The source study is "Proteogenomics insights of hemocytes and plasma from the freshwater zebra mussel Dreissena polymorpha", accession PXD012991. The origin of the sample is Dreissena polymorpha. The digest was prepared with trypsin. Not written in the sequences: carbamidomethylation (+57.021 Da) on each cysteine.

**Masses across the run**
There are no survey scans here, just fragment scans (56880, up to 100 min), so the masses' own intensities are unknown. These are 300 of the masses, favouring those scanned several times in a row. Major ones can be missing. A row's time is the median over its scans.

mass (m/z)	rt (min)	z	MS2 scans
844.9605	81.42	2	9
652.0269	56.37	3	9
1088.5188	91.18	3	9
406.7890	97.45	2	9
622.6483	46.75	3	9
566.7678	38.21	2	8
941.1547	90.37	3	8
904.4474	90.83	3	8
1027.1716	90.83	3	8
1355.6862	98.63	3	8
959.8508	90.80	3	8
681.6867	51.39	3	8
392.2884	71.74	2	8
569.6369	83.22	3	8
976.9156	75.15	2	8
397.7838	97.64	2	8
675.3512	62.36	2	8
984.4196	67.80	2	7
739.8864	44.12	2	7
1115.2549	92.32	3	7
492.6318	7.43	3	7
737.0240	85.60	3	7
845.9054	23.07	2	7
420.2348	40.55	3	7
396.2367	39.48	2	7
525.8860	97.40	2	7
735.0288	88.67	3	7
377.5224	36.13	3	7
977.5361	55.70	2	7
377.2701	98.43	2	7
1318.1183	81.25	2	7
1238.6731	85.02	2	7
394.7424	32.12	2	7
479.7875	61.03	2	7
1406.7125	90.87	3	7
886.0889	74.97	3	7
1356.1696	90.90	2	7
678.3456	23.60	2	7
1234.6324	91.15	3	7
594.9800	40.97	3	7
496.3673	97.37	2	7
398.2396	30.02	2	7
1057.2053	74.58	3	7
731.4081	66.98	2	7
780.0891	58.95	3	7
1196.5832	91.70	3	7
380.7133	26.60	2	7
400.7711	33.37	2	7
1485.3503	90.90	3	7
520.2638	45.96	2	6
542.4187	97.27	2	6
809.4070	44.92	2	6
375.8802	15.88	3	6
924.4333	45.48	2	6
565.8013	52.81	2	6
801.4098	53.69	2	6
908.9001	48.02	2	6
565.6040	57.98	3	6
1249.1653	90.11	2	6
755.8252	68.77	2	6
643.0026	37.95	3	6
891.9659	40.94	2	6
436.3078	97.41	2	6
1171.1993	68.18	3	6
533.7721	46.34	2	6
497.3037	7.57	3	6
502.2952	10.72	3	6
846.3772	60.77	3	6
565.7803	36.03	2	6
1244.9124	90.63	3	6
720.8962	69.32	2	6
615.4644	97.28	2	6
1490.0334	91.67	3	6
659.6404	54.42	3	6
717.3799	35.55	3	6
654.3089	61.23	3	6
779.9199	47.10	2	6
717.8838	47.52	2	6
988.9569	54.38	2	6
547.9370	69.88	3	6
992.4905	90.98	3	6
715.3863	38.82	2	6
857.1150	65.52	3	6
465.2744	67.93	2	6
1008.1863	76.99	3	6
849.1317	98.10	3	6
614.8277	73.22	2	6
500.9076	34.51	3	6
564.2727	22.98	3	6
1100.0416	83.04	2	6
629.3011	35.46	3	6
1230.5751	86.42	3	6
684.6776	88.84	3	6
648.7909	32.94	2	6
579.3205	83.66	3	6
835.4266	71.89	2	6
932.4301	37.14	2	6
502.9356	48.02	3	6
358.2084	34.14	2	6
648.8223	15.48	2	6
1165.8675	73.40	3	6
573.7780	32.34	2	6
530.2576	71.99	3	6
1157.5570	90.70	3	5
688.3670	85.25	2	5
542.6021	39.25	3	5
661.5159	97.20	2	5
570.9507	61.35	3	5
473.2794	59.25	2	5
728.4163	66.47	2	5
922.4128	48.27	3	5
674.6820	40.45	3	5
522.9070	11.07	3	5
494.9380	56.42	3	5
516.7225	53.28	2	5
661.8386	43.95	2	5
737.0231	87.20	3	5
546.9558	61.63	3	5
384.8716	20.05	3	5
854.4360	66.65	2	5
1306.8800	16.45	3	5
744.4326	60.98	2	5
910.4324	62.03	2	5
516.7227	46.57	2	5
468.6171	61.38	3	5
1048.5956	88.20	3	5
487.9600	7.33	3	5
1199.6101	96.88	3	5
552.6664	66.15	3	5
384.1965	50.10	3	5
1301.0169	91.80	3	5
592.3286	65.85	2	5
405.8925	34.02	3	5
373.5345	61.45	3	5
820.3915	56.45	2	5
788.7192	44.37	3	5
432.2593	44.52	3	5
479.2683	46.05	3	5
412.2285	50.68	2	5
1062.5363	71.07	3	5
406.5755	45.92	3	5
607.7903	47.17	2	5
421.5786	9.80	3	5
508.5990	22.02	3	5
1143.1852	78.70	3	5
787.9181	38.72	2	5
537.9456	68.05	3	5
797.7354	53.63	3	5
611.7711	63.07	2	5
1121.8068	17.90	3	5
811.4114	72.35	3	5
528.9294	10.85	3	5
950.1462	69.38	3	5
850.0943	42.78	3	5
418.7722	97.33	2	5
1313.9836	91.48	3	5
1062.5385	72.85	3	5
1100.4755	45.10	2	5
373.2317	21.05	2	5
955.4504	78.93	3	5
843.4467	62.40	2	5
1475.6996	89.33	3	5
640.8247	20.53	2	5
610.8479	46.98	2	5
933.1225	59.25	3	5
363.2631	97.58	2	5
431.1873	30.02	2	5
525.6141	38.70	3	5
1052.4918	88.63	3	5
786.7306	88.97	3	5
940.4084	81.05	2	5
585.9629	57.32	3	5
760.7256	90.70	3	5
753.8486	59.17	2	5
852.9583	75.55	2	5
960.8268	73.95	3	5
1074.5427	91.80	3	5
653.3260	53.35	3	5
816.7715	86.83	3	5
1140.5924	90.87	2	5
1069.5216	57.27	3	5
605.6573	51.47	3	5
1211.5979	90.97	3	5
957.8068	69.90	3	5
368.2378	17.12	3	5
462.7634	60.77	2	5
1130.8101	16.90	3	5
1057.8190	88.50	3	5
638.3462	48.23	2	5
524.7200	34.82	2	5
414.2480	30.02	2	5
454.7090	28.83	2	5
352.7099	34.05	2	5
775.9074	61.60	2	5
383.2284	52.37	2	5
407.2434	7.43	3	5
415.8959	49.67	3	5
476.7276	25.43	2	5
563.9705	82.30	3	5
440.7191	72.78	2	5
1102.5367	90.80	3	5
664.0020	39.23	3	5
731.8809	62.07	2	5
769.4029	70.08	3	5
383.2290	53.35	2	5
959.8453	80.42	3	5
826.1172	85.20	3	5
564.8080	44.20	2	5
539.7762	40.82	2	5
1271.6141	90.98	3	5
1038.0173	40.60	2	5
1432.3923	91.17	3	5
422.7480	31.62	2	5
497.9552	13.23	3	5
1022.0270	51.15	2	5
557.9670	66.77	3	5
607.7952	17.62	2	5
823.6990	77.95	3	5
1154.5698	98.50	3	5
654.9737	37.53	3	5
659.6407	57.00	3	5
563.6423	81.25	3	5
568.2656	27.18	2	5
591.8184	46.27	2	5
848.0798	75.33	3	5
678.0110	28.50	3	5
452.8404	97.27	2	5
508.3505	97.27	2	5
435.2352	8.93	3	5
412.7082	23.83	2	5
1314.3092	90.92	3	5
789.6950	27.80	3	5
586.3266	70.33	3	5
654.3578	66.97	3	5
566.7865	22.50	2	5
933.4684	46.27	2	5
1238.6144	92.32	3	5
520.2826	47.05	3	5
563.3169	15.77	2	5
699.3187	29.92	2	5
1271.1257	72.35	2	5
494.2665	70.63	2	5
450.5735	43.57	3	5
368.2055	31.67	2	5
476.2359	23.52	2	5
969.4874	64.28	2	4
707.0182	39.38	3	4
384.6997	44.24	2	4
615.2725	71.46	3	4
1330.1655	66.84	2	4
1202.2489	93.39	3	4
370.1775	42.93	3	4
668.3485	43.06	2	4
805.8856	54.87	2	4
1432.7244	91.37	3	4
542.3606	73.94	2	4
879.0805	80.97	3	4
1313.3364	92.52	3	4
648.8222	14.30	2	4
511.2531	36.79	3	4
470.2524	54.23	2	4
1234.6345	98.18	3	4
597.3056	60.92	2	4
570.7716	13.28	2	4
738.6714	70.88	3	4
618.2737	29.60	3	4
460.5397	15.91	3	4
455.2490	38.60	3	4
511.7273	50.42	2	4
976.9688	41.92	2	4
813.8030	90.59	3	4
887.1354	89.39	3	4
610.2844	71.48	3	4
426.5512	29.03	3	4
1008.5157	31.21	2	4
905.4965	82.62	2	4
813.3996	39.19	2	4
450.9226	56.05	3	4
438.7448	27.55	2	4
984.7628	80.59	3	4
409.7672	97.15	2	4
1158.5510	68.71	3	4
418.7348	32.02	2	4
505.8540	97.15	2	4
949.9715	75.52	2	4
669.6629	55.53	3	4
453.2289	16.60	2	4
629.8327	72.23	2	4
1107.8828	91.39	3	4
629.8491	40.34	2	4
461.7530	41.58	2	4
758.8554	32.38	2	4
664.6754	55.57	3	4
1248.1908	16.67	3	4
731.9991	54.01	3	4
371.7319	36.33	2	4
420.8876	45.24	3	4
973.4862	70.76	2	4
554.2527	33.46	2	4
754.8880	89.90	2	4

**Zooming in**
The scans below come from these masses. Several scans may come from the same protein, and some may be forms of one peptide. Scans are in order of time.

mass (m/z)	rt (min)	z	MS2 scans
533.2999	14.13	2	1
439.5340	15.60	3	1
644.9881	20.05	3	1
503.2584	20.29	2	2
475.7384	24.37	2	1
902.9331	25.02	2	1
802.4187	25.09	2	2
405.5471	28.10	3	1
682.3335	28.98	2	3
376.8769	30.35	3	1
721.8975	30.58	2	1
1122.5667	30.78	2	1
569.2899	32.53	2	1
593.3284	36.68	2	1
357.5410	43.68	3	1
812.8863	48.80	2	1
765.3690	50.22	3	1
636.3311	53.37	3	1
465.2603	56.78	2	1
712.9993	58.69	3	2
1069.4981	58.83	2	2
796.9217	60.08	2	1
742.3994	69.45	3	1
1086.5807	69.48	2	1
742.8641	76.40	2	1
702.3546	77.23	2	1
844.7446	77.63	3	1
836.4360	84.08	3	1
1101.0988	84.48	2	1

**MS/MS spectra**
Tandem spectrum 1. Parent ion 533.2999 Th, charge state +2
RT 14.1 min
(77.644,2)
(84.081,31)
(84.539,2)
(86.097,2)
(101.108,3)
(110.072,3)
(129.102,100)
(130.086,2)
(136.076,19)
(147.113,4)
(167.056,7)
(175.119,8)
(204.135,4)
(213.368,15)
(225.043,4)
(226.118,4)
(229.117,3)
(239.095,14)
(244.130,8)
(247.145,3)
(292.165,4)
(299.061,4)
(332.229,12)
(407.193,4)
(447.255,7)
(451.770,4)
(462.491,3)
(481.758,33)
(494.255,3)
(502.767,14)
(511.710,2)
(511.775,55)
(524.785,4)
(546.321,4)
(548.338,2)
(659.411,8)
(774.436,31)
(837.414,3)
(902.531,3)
Peptide candidates:
#1 YKDLVDKGK | 99%
Peak assignments:
147.11 → y1
204.14 → y2
332.23 → y3
447.26 → y4
546.32 → y5
659.41 → y6
774.44 → y7
902.53 → y8
451.77 → y8^2+
292.17 → b2
407.19 → b3
129.10 → y1-H2O
130.09 → y1-NH3
524.79 → precursor-NH3^2+
84.08 → immonium K-NH3
86.10 → immonium L/I
101.11 → immonium K
136.08 → immonium Y

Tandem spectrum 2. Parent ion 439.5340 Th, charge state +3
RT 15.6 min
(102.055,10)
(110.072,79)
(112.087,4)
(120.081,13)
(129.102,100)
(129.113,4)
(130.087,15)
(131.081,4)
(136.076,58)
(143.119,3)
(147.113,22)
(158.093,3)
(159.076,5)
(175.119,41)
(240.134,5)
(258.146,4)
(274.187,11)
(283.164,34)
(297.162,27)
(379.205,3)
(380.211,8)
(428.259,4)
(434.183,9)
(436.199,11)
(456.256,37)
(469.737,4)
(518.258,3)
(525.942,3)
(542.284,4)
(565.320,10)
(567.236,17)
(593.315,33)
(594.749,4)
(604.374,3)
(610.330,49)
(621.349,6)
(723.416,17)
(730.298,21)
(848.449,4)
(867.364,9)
Peptide candidates:
#1 KGTYHYMCTR | 99%
Peak assignments:
175.12 → y1
436.20 → y3
567.24 → y4
730.30 → y5
867.36 → y6
434.18 → y6^2+
594.75 → y9^2+
158.09 → y1-NH3
110.07 → immonium H
112.09 → immonium R-NH3
129.11 → immonium R
136.08 → immonium Y

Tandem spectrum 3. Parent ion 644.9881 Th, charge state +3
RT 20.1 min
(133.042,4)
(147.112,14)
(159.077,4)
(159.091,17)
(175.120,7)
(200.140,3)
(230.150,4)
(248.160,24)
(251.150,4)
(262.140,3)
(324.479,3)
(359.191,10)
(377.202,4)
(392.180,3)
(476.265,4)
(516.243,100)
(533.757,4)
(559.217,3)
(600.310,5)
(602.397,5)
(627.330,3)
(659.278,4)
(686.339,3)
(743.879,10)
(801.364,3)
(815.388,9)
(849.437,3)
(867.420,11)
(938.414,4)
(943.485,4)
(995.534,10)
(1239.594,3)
Peptide candidates:
#1 KASCPDAAHKDYIVETK | 99%
Peak assignments:
147.11 → y1
248.16 → y2
377.20 → y3
476.27 → y4
995.53 → y8
743.88 → y13^2+
867.42 → y15^2+
200.14 → b2
659.28 → b6
801.36 → b8
938.41 → b9
533.76 → b10^2+
230.15 → y2-H2O
359.19 → y3-H2O
849.44 → y7-H2O
686.34 → y12-H2O^2+
815.39 → y14-NH3^2+
392.18 → b8-H2O^2+
159.08 → AS internal
133.04 → immonium C(cam)

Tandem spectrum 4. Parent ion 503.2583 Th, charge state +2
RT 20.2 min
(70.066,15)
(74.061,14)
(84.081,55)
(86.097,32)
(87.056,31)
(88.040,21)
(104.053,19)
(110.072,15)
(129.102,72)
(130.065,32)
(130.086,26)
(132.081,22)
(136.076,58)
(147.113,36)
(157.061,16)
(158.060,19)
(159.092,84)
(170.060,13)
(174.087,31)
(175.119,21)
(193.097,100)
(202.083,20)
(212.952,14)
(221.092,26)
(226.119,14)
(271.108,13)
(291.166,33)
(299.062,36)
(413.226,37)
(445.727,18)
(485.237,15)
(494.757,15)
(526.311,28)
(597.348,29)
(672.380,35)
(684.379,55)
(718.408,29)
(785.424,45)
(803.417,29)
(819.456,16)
Peptide candidates:
#1 GYTSAIHTR | 99%
Peak assignments:
175.12 → y1
413.23 → y3
526.31 → y4
597.35 → y5
684.38 → y6
785.42 → y7
221.09 → b2
193.10 → a2
74.06 → immonium T
86.10 → immonium L/I
110.07 → immonium H
136.08 → immonium Y

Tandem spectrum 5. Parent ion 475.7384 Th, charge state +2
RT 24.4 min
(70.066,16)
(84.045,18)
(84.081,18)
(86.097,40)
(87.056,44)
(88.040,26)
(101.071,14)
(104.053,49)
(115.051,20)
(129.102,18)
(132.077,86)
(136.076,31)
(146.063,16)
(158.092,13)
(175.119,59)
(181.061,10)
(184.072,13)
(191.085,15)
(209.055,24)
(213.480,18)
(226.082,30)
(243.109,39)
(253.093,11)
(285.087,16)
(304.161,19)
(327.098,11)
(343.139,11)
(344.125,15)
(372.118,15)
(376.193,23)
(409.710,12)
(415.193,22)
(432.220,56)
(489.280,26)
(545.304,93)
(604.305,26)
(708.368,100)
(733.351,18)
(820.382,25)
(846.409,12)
Peptide candidates:
#1 NQYLQER | 99%
Peak assignments:
175.12 → y1
304.16 → y2
432.22 → y3
545.30 → y4
708.37 → y5
243.11 → b2
158.09 → y1-NH3
415.19 → y3-NH3
409.71 → y6-H2O^2+
226.08 → b2-NH3
87.06 → a1
84.05 → immonium E-H2O
86.10 → immonium L/I
101.07 → immonium Q
136.08 → immonium Y
Apparently also in the isolation window: MSEDLSGGR, charge 2, m/z 476.21; its peaks: y4 376.19, y5 489.28, y6 604.31, y7 733.35, y8 820.38

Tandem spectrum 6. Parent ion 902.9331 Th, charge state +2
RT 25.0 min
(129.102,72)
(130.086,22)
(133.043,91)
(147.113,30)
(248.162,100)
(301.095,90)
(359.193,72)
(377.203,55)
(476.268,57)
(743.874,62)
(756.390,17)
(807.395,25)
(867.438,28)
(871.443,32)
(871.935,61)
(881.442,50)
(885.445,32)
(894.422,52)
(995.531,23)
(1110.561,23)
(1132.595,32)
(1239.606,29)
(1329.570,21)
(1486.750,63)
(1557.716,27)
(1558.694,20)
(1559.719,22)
Compared with scan 3, the neutral mass is about 128.09 Da lighter. Recurring here: that scan's y1, y2, y3, y4, y8 and y13^2+.
Peptide candidates:
#1 ASCPDAAHKDYIVETK | 99%
Peak assignments:
147.11 → y1
248.16 → y2
377.20 → y3
476.27 → y4
867.44 → y7
995.53 → y8
1132.60 → y9
1486.75 → y13
743.87 → y13^2+
1329.57 → b12
1557.72 → b14
129.10 → y1-H2O
130.09 → y1-NH3
359.19 → y3-H2O
301.10 → b3-H2O
894.42 → precursor-NH3^2+
133.04 → immonium C(cam)

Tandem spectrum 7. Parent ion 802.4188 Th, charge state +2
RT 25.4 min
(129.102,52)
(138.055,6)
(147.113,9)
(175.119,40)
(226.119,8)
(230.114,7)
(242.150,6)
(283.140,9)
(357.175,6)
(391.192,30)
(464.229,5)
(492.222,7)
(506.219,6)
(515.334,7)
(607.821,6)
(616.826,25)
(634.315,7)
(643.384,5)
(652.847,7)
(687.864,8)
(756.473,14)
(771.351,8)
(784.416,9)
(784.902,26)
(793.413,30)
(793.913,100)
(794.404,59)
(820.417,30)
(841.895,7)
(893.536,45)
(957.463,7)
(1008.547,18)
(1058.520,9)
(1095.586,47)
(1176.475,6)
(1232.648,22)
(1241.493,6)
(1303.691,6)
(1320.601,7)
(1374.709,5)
Peptide candidates:
#1 QTAAHSDHLQQVLR | 99%
Peak assignments:
175.12 → y1
515.33 → y4
643.38 → y5
756.47 → y6
893.54 → y7
1008.55 → y8
1095.59 → y9
1232.65 → y10
616.83 → y10^2+
1303.69 → y11
1374.71 → y12
687.86 → y12^2+
230.11 → b2
607.82 → y10-H2O^2+
283.14 → b3-H2O
492.22 → b5-NH3
793.41 → precursor-H2O^2+
793.91 → precursor-NH3^2+
242.15 → LQ internal

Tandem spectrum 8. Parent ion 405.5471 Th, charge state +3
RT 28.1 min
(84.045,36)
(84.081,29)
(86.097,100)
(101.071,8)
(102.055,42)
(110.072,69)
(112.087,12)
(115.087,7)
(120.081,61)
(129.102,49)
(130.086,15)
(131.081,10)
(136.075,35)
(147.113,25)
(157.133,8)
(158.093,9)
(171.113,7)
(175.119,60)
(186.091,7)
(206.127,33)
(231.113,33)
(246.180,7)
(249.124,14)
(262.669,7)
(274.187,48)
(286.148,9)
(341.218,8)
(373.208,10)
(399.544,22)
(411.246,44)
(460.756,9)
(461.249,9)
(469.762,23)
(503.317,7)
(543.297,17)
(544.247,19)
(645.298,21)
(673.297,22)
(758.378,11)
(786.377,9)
Peptide candidates:
#1 EFERELHVR | 99%
Peak assignments:
175.12 → y1
274.19 → y2
411.25 → y3
206.13 → y3^2+
262.67 → y4^2+
469.76 → y7^2+
543.30 → y8^2+
158.09 → y1-NH3
460.76 → y7-H2O^2+
461.25 → y7-NH3^2+
544.25 → b4-H2O
673.30 → b5-H2O
786.38 → b6-H2O
102.06 → a1
249.12 → a2
399.54 → precursor-H2O^3+
84.05 → immonium E-H2O
86.10 → immonium L/I
110.07 → immonium H
112.09 → immonium R-NH3
120.08 → immonium F

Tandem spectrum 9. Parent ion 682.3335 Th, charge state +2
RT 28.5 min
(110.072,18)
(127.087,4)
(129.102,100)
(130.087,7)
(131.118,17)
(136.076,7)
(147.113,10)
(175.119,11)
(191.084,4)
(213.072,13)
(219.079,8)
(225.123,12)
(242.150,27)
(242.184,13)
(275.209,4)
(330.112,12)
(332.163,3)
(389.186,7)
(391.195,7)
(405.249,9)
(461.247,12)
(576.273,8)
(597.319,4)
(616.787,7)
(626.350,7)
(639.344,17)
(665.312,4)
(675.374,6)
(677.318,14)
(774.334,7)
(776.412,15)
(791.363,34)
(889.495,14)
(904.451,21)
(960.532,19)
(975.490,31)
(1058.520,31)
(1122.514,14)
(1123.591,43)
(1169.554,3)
Peptide candidates:
#1 LQM[Oxidation]ALNTDQTGR | 99%
Peak assignments:
175.12 → y1
461.25 → y4
576.27 → y5
677.32 → y6
791.36 → y7
904.45 → y8
975.49 → y9
1122.51 → y10
242.15 → b2
389.19 → b3
774.33 → y7-NH3
1058.52 → y10-CH4SO
616.79 → y11-H2O^2+
225.12 → b2-NH3
332.16 → M[Oxidation]AL internal
Apparently also in the isolation window: LKYALTGDEVKK, charge 2, m/z 682.89; its peaks: y1 147.11, b2 242.18, y2 275.21, b3 405.25, y7 776.41, y8 889.50, y9 960.53

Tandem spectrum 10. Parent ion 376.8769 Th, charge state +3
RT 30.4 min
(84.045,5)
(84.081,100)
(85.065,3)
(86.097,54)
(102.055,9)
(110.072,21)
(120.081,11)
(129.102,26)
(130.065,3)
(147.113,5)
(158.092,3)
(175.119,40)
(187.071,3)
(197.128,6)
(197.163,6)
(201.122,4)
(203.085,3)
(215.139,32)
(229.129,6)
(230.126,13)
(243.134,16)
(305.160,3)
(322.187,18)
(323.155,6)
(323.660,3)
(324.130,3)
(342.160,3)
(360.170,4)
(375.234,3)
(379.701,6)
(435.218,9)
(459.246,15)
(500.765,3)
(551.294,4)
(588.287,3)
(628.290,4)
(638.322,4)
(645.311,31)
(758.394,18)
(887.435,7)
Peptide candidates:
#1 KLEIGEHFR | 99%
Peak assignments:
175.12 → y1
322.19 → y2
459.25 → y3
230.13 → y3^2+
588.29 → y4
645.31 → y5
323.16 → y5^2+
758.39 → y6
379.70 → y6^2+
887.44 → y7
500.77 → y8^2+
158.09 → y1-NH3
305.16 → y2-NH3
435.22 → y7-H2O^2+
187.07 → GE internal
215.14 → LE-CO internal
243.13 → LE internal
324.13 → GEH internal
84.05 → immonium E-H2O
84.08 → immonium K-NH3
86.10 → immonium L/I
102.06 → immonium E
110.07 → immonium H
120.08 → immonium F

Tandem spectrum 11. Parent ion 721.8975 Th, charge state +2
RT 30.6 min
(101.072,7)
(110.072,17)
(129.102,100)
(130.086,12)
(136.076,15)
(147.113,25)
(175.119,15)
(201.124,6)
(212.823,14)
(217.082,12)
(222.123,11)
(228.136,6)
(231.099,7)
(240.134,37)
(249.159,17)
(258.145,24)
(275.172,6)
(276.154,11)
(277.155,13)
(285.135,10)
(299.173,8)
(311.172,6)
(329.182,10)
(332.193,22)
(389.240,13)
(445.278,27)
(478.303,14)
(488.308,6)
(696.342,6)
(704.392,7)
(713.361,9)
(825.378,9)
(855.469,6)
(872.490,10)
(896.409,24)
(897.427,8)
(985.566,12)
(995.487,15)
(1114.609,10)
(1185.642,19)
Peptide candidates:
#1 EKAELQQQVLEK | 99%
Peak assignments:
147.11 → y1
276.15 → y2
389.24 → y3
488.31 → y4
872.49 → y7
985.57 → y8
1114.61 → y9
1185.64 → y10
258.15 → b2
329.18 → b3
129.10 → y1-H2O
130.09 → y1-NH3
240.13 → b2-H2O
311.17 → b3-H2O
101.07 → immonium Q

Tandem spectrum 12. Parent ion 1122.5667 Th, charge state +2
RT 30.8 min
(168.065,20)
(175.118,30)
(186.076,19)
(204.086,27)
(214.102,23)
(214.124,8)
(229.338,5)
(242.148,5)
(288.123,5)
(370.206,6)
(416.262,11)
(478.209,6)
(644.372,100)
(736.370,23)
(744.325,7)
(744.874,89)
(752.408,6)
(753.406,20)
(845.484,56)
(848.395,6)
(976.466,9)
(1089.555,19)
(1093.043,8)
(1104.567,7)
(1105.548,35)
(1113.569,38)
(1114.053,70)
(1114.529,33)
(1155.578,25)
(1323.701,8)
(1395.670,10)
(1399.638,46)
Peptide candidates:
#1 LQQALSDQRDEDEKITQAR | 90%
Peak assignments:
175.12 → y1
845.48 → y7
1089.56 → y9
744.87 → y12^2+
242.15 → b2
370.21 → b3
1155.58 → b10
1399.64 → b12
736.37 → y12-NH3^2+
1113.57 → precursor-H2O^2+
1114.05 → precursor-NH3^2+

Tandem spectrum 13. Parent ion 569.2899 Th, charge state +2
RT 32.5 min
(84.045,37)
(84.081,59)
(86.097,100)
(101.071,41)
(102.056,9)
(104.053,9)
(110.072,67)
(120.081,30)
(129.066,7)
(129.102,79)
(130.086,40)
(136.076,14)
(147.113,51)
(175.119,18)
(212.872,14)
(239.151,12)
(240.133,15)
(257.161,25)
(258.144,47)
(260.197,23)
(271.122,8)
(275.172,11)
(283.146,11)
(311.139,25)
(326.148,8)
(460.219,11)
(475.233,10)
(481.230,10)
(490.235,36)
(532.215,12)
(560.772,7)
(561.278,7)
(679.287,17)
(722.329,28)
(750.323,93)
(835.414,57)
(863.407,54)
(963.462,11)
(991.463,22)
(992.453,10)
Peptide candidates:
#1 MRDEFAIQK | 99%
Peak assignments:
147.11 → y1
275.17 → y2
532.22 → b4
679.29 → b5
750.32 → b6
863.41 → b7
991.46 → b8
129.10 → y1-H2O
130.09 → y1-NH3
257.16 → y2-H2O
258.14 → y2-NH3
271.12 → b2-NH3
722.33 → a6
835.41 → a7
560.77 → precursor-NH3^2+
84.05 → immonium E-H2O
84.08 → immonium K-NH3
86.10 → immonium L/I
101.07 → immonium Q
102.06 → immonium E
104.05 → immonium M
120.08 → immonium F
561.28 → precursor-NH3^2+ M+1

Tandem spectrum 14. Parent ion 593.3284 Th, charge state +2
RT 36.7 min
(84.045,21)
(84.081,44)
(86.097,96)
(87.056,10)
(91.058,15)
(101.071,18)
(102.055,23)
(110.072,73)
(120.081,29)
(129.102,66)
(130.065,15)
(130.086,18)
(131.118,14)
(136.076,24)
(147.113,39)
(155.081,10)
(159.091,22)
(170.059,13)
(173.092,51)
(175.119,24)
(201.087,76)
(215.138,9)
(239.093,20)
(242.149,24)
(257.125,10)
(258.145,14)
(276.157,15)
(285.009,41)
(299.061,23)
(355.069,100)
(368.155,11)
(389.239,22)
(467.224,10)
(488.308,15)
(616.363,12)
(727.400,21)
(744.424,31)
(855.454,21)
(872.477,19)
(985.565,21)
Against scan 11, this peptide measures about 257.14 Da lighter. The peaks in common include that scan's y1, y2, y3, y4, y7 and y8.
Peptide candidates:
#1 AELQQQVLEK | 99%
Peak assignments:
147.11 → y1
276.16 → y2
389.24 → y3
488.31 → y4
616.36 → y5
744.42 → y6
872.48 → y7
985.57 → y8
201.09 → b2
129.10 → y1-H2O
130.09 → y1-NH3
258.15 → y2-H2O
727.40 → y6-NH3
855.45 → y7-NH3
173.09 → a2
242.15 → LQ internal
257.13 → QQ internal
84.05 → immonium E-H2O
84.08 → immonium K-NH3
86.10 → immonium L/I
101.07 → immonium Q
102.06 → immonium E

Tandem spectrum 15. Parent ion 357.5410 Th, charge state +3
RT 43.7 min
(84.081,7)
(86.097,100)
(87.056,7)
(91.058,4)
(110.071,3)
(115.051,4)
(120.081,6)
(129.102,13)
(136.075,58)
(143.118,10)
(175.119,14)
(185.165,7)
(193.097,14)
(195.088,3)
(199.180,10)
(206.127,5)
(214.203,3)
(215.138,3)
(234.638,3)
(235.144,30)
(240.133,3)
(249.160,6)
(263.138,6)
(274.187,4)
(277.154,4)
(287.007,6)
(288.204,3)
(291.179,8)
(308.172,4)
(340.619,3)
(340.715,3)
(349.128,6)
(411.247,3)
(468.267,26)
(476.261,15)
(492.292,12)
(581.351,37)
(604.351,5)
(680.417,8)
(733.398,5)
Peptide candidates:
#1 GGLYVLGHVR | 99%
Peak assignments:
175.12 → y1
274.19 → y2
411.25 → y3
206.13 → y3^2+
468.27 → y4
234.64 → y4^2+
581.35 → y5
291.18 → y5^2+
680.42 → y6
340.72 → y6^2+
115.05 → b2
87.06 → a2
195.09 → GH internal
235.14 → YV-CO internal
249.16 → LY-CO internal
263.14 → YV internal
277.15 → LY internal
308.17 → LGH internal
86.10 → immonium L/I
110.07 → immonium H
136.08 → immonium Y

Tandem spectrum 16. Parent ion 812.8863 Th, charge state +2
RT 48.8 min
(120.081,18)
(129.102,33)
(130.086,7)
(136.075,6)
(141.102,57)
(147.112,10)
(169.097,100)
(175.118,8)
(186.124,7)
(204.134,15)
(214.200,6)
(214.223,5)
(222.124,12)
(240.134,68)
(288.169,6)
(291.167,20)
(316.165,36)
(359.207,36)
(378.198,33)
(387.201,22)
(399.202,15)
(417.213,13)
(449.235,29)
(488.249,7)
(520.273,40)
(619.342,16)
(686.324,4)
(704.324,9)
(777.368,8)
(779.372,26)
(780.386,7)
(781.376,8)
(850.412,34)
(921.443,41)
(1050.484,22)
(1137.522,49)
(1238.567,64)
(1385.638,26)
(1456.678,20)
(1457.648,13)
Peptide candidates:
#1 APAFTSEAACVAASSGK | 99%
Peak assignments:
147.11 → y1
204.13 → y2
291.17 → y3
378.20 → y4
449.24 → y5
520.27 → y6
619.34 → y7
779.37 → y8
850.41 → y9
921.44 → y10
1050.48 → y11
1137.52 → y12
1238.57 → y13
1385.64 → y14
1456.68 → y15
777.37 → y16^2+
169.10 → b2
240.13 → b3
387.20 → b4
488.25 → b5
704.32 → b7
129.10 → y1-H2O
130.09 → y1-NH3
186.12 → y2-H2O
222.12 → b3-H2O
141.10 → a2
359.21 → a4
316.17 → PAF internal
417.21 → PAFT internal
120.08 → immonium F

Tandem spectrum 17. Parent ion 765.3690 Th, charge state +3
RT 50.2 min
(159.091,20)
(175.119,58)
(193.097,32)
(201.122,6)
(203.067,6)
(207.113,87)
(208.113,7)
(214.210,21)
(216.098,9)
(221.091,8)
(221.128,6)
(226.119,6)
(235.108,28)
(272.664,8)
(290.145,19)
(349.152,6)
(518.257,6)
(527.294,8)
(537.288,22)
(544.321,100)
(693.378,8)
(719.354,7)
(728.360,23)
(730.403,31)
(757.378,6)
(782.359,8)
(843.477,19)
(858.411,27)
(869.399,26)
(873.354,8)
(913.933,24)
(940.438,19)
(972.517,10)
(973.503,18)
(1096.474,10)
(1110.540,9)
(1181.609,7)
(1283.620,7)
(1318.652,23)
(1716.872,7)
Peptide candidates:
#1 SFNTQPYHSCVELWPSGKR picked at isotope +1 | 99%
Peak assignments:
175.12 → y1
544.32 → y5
272.66 → y5^2+
730.40 → y6
843.48 → y7
972.52 → y8
1318.65 → y11
728.36 → y12^2+
858.41 → y14^2+
235.11 → b2
349.15 → b3
782.36 → b13^2+
527.29 → y5-NH3
719.35 → y12-H2O^2+
913.93 → y15-NH3^2+
207.11 → a2
216.10 → NT internal
226.12 → QP internal
159.09 → immonium W
208.11 → a2 M+1

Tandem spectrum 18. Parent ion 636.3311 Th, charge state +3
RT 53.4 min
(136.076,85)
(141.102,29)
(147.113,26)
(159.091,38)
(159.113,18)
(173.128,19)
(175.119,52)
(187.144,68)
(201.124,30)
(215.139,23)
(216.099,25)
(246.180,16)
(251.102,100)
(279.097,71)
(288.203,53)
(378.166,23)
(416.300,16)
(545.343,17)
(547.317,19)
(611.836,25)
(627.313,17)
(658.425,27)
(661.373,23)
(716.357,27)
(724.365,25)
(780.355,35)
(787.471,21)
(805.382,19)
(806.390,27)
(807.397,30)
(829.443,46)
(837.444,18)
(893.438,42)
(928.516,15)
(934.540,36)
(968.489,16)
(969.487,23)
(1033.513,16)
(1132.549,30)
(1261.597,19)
Peptide candidates:
#1 WEKDANVEFELELRK picked at isotope +1 | 90%
Peak assignments:
147.11 → y1
416.30 → y3
545.34 → y4
658.43 → y5
787.47 → y6
934.54 → y7
159.09 → immonium W

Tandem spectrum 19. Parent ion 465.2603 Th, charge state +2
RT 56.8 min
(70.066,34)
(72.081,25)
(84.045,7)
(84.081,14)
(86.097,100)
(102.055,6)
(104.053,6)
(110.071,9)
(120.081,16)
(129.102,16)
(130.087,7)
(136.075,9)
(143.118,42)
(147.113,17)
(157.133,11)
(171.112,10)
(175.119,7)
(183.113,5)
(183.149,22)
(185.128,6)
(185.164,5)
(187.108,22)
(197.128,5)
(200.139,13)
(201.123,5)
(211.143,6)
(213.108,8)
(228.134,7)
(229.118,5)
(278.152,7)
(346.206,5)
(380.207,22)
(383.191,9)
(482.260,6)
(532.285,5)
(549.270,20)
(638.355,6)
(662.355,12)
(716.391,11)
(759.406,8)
Peptide candidates:
#1 GLPIGDVMK | 99%
Peak assignments:
147.11 → y1
278.15 → y2
549.27 → y5
662.36 → y6
759.41 → y7
380.21 → y7^2+
171.11 → b2
129.10 → y1-H2O
130.09 → y1-NH3
143.12 → a2
183.15 → LP-CO internal
211.14 → LP internal
383.19 → PIGD internal
482.26 → PIGDV internal
70.07 → immonium P
72.08 → immonium V
84.08 → immonium K-NH3
86.10 → immonium L/I
104.05 → immonium M

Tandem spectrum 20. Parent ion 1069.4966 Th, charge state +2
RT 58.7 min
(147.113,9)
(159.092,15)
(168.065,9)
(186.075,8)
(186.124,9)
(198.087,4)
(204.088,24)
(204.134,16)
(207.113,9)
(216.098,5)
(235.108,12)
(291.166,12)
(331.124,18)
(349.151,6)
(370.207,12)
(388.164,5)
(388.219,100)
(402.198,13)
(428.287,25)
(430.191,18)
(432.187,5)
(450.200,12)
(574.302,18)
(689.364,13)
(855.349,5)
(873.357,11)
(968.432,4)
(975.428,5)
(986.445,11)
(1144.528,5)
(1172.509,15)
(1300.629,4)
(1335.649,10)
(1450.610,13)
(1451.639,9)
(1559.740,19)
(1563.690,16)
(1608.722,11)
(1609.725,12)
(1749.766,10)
Peptide candidates:
#1 SFNTQPYHSCVELWPSGK picked at isotope +1 | 99%
Peak assignments:
147.11 → y1
204.13 → y2
291.17 → y3
388.22 → y4
574.30 → y5
1559.74 → y13
235.11 → b2
349.15 → b3
450.20 → b4
975.43 → b8
1450.61 → b12
1563.69 → b13
1749.77 → b14
186.12 → y2-H2O
370.21 → y4-H2O
432.19 → b4-H2O
207.11 → a2
198.09 → NT-H2O internal
216.10 → NT internal
388.16 → YHS internal
159.09 → immonium W

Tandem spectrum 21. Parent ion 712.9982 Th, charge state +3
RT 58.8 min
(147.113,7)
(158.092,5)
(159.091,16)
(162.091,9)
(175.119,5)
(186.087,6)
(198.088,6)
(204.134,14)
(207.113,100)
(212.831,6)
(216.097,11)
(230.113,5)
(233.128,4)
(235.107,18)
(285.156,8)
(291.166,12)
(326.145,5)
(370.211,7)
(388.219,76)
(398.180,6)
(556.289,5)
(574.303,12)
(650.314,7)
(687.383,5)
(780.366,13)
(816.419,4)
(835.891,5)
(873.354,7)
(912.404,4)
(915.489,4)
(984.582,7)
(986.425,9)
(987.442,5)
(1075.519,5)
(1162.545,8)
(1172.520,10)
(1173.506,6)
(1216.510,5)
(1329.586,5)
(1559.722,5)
Peptide candidates:
#1 SFNTQPYHSCVELWPSGK | 99%
Peak assignments:
147.11 → y1
204.13 → y2
291.17 → y3
388.22 → y4
574.30 → y5
687.38 → y6
816.42 → y7
915.49 → y8
1075.52 → y9
1162.55 → y10
650.31 → y11^2+
1559.72 → y13
780.37 → y13^2+
235.11 → b2
370.21 → y4-H2O
556.29 → y5-H2O
835.89 → y14-NH3^2+
987.44 → b17-NH3^2+
207.11 → a2
198.09 → NT-H2O internal
216.10 → NT internal
230.11 → TQ internal
398.18 → PYH internal
159.09 → immonium W

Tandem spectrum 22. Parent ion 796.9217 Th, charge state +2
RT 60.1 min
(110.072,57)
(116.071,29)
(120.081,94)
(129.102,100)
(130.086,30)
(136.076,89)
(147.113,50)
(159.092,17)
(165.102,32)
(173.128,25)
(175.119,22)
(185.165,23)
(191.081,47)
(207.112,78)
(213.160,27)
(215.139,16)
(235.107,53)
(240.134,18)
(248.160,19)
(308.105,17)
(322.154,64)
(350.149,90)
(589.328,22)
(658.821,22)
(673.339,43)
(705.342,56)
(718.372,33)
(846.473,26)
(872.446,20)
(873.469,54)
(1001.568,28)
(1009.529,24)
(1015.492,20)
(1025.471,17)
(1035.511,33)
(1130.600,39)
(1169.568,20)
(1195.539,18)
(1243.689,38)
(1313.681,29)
Peptide candidates:
#1 YWIEKGDLEQALK | 90%
Peak assignments:
147.11 → y1
873.47 → y8
1001.57 → y9
1130.60 → y10
1243.69 → y11
350.15 → b2
129.10 → y1-H2O
130.09 → y1-NH3
322.15 → a2
136.08 → immonium Y
159.09 → immonium W

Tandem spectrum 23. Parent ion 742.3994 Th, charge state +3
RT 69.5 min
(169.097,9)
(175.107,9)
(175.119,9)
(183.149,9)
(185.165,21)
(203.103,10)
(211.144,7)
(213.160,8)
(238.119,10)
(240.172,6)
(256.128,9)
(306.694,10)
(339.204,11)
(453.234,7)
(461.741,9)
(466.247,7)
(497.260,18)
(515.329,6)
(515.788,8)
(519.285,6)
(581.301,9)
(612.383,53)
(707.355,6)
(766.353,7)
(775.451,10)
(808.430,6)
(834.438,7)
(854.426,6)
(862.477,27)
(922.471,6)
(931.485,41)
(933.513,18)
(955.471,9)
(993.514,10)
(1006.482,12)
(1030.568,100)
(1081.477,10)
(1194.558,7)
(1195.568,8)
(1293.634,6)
Peptide candidates:
#1 TTPLQNQLNNAPASYPGGLLR | 90%
Peak assignments:
175.12 → y1
515.33 → y5
612.38 → y6
306.69 → y6^2+
775.45 → y7
862.48 → y8
933.51 → y9
1030.57 → y10
515.79 → y10^2+
203.10 → b2
834.44 → y16-NH3^2+
175.11 → a2
169.10 → AP internal
183.15 → PL-CO internal
211.14 → PL internal
238.12 → PAS-H2O internal
256.13 → PAS internal
339.20 → PLQ internal
581.30 → PLQNQ internal

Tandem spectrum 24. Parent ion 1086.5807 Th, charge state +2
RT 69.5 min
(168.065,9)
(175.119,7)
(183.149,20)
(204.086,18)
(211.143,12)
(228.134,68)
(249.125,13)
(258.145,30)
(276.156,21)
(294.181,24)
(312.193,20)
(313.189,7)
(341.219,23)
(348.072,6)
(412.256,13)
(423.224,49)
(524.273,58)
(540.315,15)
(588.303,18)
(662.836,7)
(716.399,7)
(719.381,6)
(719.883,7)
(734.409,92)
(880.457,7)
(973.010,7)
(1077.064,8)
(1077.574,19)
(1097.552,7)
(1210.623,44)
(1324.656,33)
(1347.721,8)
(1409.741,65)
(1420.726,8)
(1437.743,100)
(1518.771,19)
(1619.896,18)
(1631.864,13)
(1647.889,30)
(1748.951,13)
Peptide candidates:
#1 INIAQIGDRNDNLPLTFEK picked at isotope +1 | 99%
Peak assignments:
276.16 → y2
423.22 → y3
524.27 → y4
734.41 → y6
1518.77 → y13
1631.86 → y14
880.46 → y15^2+
228.13 → b2
341.22 → b3
412.26 → b4
540.32 → b5
1210.62 → b11
1324.66 → b12
662.84 → b12^2+
1437.74 → b13
719.38 → b13^2+
1647.89 → b15
1748.95 → b16
258.15 → y2-H2O
716.40 → y6-H2O
1420.73 → b13-NH3
1619.90 → a15
1077.06 → precursor-H2O^2+
1077.57 → precursor-NH3^2+
183.15 → LP-CO internal
211.14 → LP internal
249.13 → TF internal
294.18 → PLT-H2O internal
312.19 → PLT internal
313.19 → IAQ internal
588.30 → PLTFE internal
719.88 → b13^2+ M+1

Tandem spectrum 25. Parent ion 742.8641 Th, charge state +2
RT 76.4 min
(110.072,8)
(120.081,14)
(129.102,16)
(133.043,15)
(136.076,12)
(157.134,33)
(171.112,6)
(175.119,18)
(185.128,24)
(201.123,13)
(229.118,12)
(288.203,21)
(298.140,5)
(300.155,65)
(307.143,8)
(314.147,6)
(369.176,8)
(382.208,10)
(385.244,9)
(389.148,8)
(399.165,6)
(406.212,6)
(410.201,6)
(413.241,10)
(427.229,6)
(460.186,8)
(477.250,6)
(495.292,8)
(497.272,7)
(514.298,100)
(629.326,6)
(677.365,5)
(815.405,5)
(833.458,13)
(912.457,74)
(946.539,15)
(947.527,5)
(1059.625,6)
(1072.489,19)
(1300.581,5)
Peptide candidates:
#1 AIDLCPWDPELR | 99%
Peak assignments:
175.12 → y1
288.20 → y2
514.30 → y4
629.33 → y5
815.41 → y6
912.46 → y7
1072.49 → y8
185.13 → b2
300.16 → b3
413.24 → b4
497.27 → y4-NH3
157.13 → a2
385.24 → a4
201.12 → ID-CO internal
229.12 → ID internal
389.15 → DLC internal
399.17 → PWD internal
133.04 → immonium C(cam)

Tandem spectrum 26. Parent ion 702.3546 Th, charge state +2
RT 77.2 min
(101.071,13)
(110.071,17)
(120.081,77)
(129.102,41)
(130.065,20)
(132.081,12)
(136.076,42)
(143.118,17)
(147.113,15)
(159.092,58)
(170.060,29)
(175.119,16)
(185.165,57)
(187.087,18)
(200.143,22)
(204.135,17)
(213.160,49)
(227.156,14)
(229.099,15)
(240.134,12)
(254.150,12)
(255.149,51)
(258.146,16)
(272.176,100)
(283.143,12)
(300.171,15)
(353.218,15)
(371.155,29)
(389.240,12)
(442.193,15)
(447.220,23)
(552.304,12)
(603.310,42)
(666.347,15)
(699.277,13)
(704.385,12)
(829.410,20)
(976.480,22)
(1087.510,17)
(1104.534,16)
Peptide candidates:
#1 WIQFYNYLEK | 99%
Peak assignments:
147.11 → y1
389.24 → y3
552.30 → y4
666.35 → y5
829.41 → y6
976.48 → y7
1104.53 → y8
300.17 → b2
129.10 → y1-H2O
258.15 → y2-H2O
1087.51 → y8-NH3
272.18 → a2
101.07 → immonium Q
120.08 → immonium F
136.08 → immonium Y
159.09 → immonium W

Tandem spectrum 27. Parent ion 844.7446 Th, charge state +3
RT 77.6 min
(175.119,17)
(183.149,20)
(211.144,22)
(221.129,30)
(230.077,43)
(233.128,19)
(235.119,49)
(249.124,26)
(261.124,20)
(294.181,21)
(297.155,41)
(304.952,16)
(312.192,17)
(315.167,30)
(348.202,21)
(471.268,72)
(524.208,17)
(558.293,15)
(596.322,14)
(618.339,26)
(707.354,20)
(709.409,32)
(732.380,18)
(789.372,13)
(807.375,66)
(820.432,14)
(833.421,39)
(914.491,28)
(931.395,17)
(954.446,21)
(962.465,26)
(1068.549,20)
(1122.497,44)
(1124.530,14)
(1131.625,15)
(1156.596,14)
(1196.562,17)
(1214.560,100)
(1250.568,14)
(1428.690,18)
Peptide candidates:
#1 TFIPHIPFDITQCETNFPQAR | 90%
Peak assignments:
175.12 → y1
471.27 → y4
618.34 → y5
732.38 → y6
833.42 → y7
962.47 → y8
1122.50 → y9
1250.57 → y10
249.12 → b2
596.32 → b5
709.41 → b6
1068.55 → b9
221.13 → a2
297.16 → PQA internal
348.20 → IPH internal
707.35 → PHIPFD internal

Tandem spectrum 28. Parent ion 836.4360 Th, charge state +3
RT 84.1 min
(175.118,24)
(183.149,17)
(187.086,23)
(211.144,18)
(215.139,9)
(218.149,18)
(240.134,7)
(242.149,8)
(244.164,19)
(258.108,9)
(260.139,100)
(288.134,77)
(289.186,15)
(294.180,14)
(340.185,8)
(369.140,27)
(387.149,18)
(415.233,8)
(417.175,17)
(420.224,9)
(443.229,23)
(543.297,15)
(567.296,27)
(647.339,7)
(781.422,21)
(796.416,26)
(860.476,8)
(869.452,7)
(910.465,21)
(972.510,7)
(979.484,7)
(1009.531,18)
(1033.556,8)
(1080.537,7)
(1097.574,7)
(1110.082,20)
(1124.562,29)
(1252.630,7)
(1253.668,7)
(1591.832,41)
Peptide candidates:
#1 TWEEQLKPLEKDVETIFMAAK picked at isotope +1 | 99%
Peak assignments:
218.15 → y2
289.19 → y3
420.22 → y4
567.30 → y5
781.42 → y7
910.47 → y8
1009.53 → y9
1124.56 → y10
1591.83 → y14
796.42 → y14^2+
860.48 → y15^2+
1110.08 → y19^2+
288.13 → b2
417.18 → b3
972.51 → y17-NH3^2+
260.14 → a2
183.15 → PL-CO internal
211.14 → PL internal
215.14 → TI internal
242.15 → QL internal
258.11 → EQ internal
340.19 → PLE internal
369.14 → EEQ-H2O internal
387.15 → EEQ internal

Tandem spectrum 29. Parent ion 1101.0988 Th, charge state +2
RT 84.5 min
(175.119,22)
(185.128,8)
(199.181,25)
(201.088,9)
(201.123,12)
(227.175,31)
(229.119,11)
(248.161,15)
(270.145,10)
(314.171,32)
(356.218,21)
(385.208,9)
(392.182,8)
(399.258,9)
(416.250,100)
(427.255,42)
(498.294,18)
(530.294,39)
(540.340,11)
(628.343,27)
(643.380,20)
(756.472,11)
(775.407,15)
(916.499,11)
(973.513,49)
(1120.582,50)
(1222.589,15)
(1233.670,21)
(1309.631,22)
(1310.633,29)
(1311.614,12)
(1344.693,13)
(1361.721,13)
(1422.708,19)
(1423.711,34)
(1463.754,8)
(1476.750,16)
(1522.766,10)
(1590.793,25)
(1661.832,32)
Peptide candidates:
#1 ILEALANDQLFGCILNPATK | 90%
Peak assignments:
248.16 → y2
416.25 → y4
530.29 → y5
643.38 → y6
916.50 → y8
973.51 → y9
1120.58 → y10
1233.67 → y11
1361.72 → y12
1476.75 → y13
1590.79 → y14
1661.83 → y15
227.18 → b2
356.22 → b3
427.26 → b4
540.34 → b5
1344.69 → y12-NH3
199.18 → a2
399.26 → a4
185.13 → AL internal
201.09 → EA internal
270.15 → PAT internal
314.17 → LEA internal
385.21 → EALA internal

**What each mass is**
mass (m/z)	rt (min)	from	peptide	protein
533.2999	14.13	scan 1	YKDLVDKGK	MICOS complex subunit MIC60 (A0A9D4EQH3)
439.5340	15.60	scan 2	KGTYHYMCTR	Protein DD3-3 (A0A9D4MAC3)
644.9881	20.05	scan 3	KASCPDAAHKDYIVETK	Protein DD3-3 (A0A9D4MAC3)
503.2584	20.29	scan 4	GYTSAIHTR	Protein DD3-3 (A0A9D4MAC3)
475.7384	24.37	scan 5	NQYLQER	MICOS complex subunit MIC60 (A0A9D4EQH3)
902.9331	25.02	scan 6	ASCPDAAHKDYIVETK	Protein DD3-3 (A0A9D4MAC3)
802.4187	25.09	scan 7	QTAAHSDHLQQVLR	MICOS complex subunit MIC60 (A0A9D4EQH3)
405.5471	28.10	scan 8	EFERELHVR	MICOS complex subunit MIC60 (A0A9D4EQH3)
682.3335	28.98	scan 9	LQM[Oxidation]ALNTDQTGR	Protein DD3-3 (A0A9D4MAC3)
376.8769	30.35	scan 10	KLEIGEHFR	Solute carrier family 12 member 9 (A0A9D4JTH9)
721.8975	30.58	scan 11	EKAELQQQVLEK	MICOS complex subunit MIC60 (A0A9D4EQH3)
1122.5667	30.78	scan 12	LQQALSDQRDEDEKITQAR	MICOS complex subunit MIC60 (A0A9D4EQH3)
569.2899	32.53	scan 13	MRDEFAIQK	MICOS complex subunit MIC60 (A0A9D4EQH3)
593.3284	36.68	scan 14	AELQQQVLEK	MICOS complex subunit MIC60 (A0A9D4EQH3)
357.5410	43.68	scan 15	GGLYVLGHVR	Solute carrier family 12 member 9 (A0A9D4JTH9)
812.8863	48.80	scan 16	APAFTSEAACVAASSGK	Protein DD3-3 (A0A9D4MAC3)
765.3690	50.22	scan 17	SFNTQPYHSCVELWPSGKR picked at isotope +1	Protein DD3-3 (A0A9D4MAC3)
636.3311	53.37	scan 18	WEKDANVEFELELRK picked at isotope +1	MICOS complex subunit MIC60 (A0A9D4EQH3)
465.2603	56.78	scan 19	GLPIGDVMK	Pyridoxal-dependent decarboxylase domain-containing protein 1 (A0A9D4LU58)
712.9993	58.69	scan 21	SFNTQPYHSCVELWPSGK	Protein DD3-3 (A0A9D4MAC3)
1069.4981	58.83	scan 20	SFNTQPYHSCVELWPSGK picked at isotope +1	Protein DD3-3 (A0A9D4MAC3)
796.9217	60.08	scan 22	YWIEKGDLEQALK	MICOS complex subunit MIC60 (A0A9D4EQH3)
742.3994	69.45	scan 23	TTPLQNQLNNAPASYPGGLLR	Protein DD3-3 (A0A9D4MAC3)
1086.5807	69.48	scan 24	INIAQIGDRNDNLPLTFEK picked at isotope +1	Protein DD3-3 (A0A9D4MAC3)
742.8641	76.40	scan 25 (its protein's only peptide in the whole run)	AIDLCPWDPELR	J domain-containing protein (A0A9D4FWL6) (rests on one peptide)
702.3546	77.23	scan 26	WIQFYNYLEK	Protein DD3-3 (A0A9D4MAC3)
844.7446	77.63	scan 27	TFIPHIPFDITQCETNFPQAR	-
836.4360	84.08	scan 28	TWEEQLKPLEKDVETIFMAAK picked at isotope +1	MICOS complex subunit MIC60 (A0A9D4EQH3)
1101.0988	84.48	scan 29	ILEALANDQLFGCILNPATK	a variant or close relative of Solute carrier family 12 member 9 (A0A9D4JTH9)

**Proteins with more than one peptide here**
- Scans 1, 5, 7, 8, 11, 12, 13, 14, 18, 22 and 28: 11 peptides of MICOS complex subunit MIC60 (DPMN_163049, A0A9D4EQH3). These scans cover residues 217-228, 236-242, 376-384, 442-460, 468-476, 513-527, 532-545, 554-562, 624-644 and 737-749 of its 795 residues.
- Scans 2, 3, 4, 6, 9, 16, 17, 20, 21, 23, 24 and 26: 11 peptides of Protein DD3-3 (DPMN_035789, A0A9D4MAC3). These scans cover residues 301-309, 356-374, 393-419, 531-542, 635-653, 692-729 and 732-741 of its 757 residues.
- Scans 10, 15 and 29: 3 peptides of Solute carrier family 12 member 9 (DPMN_125933, A0A9D4JTH9) or of its close relatives.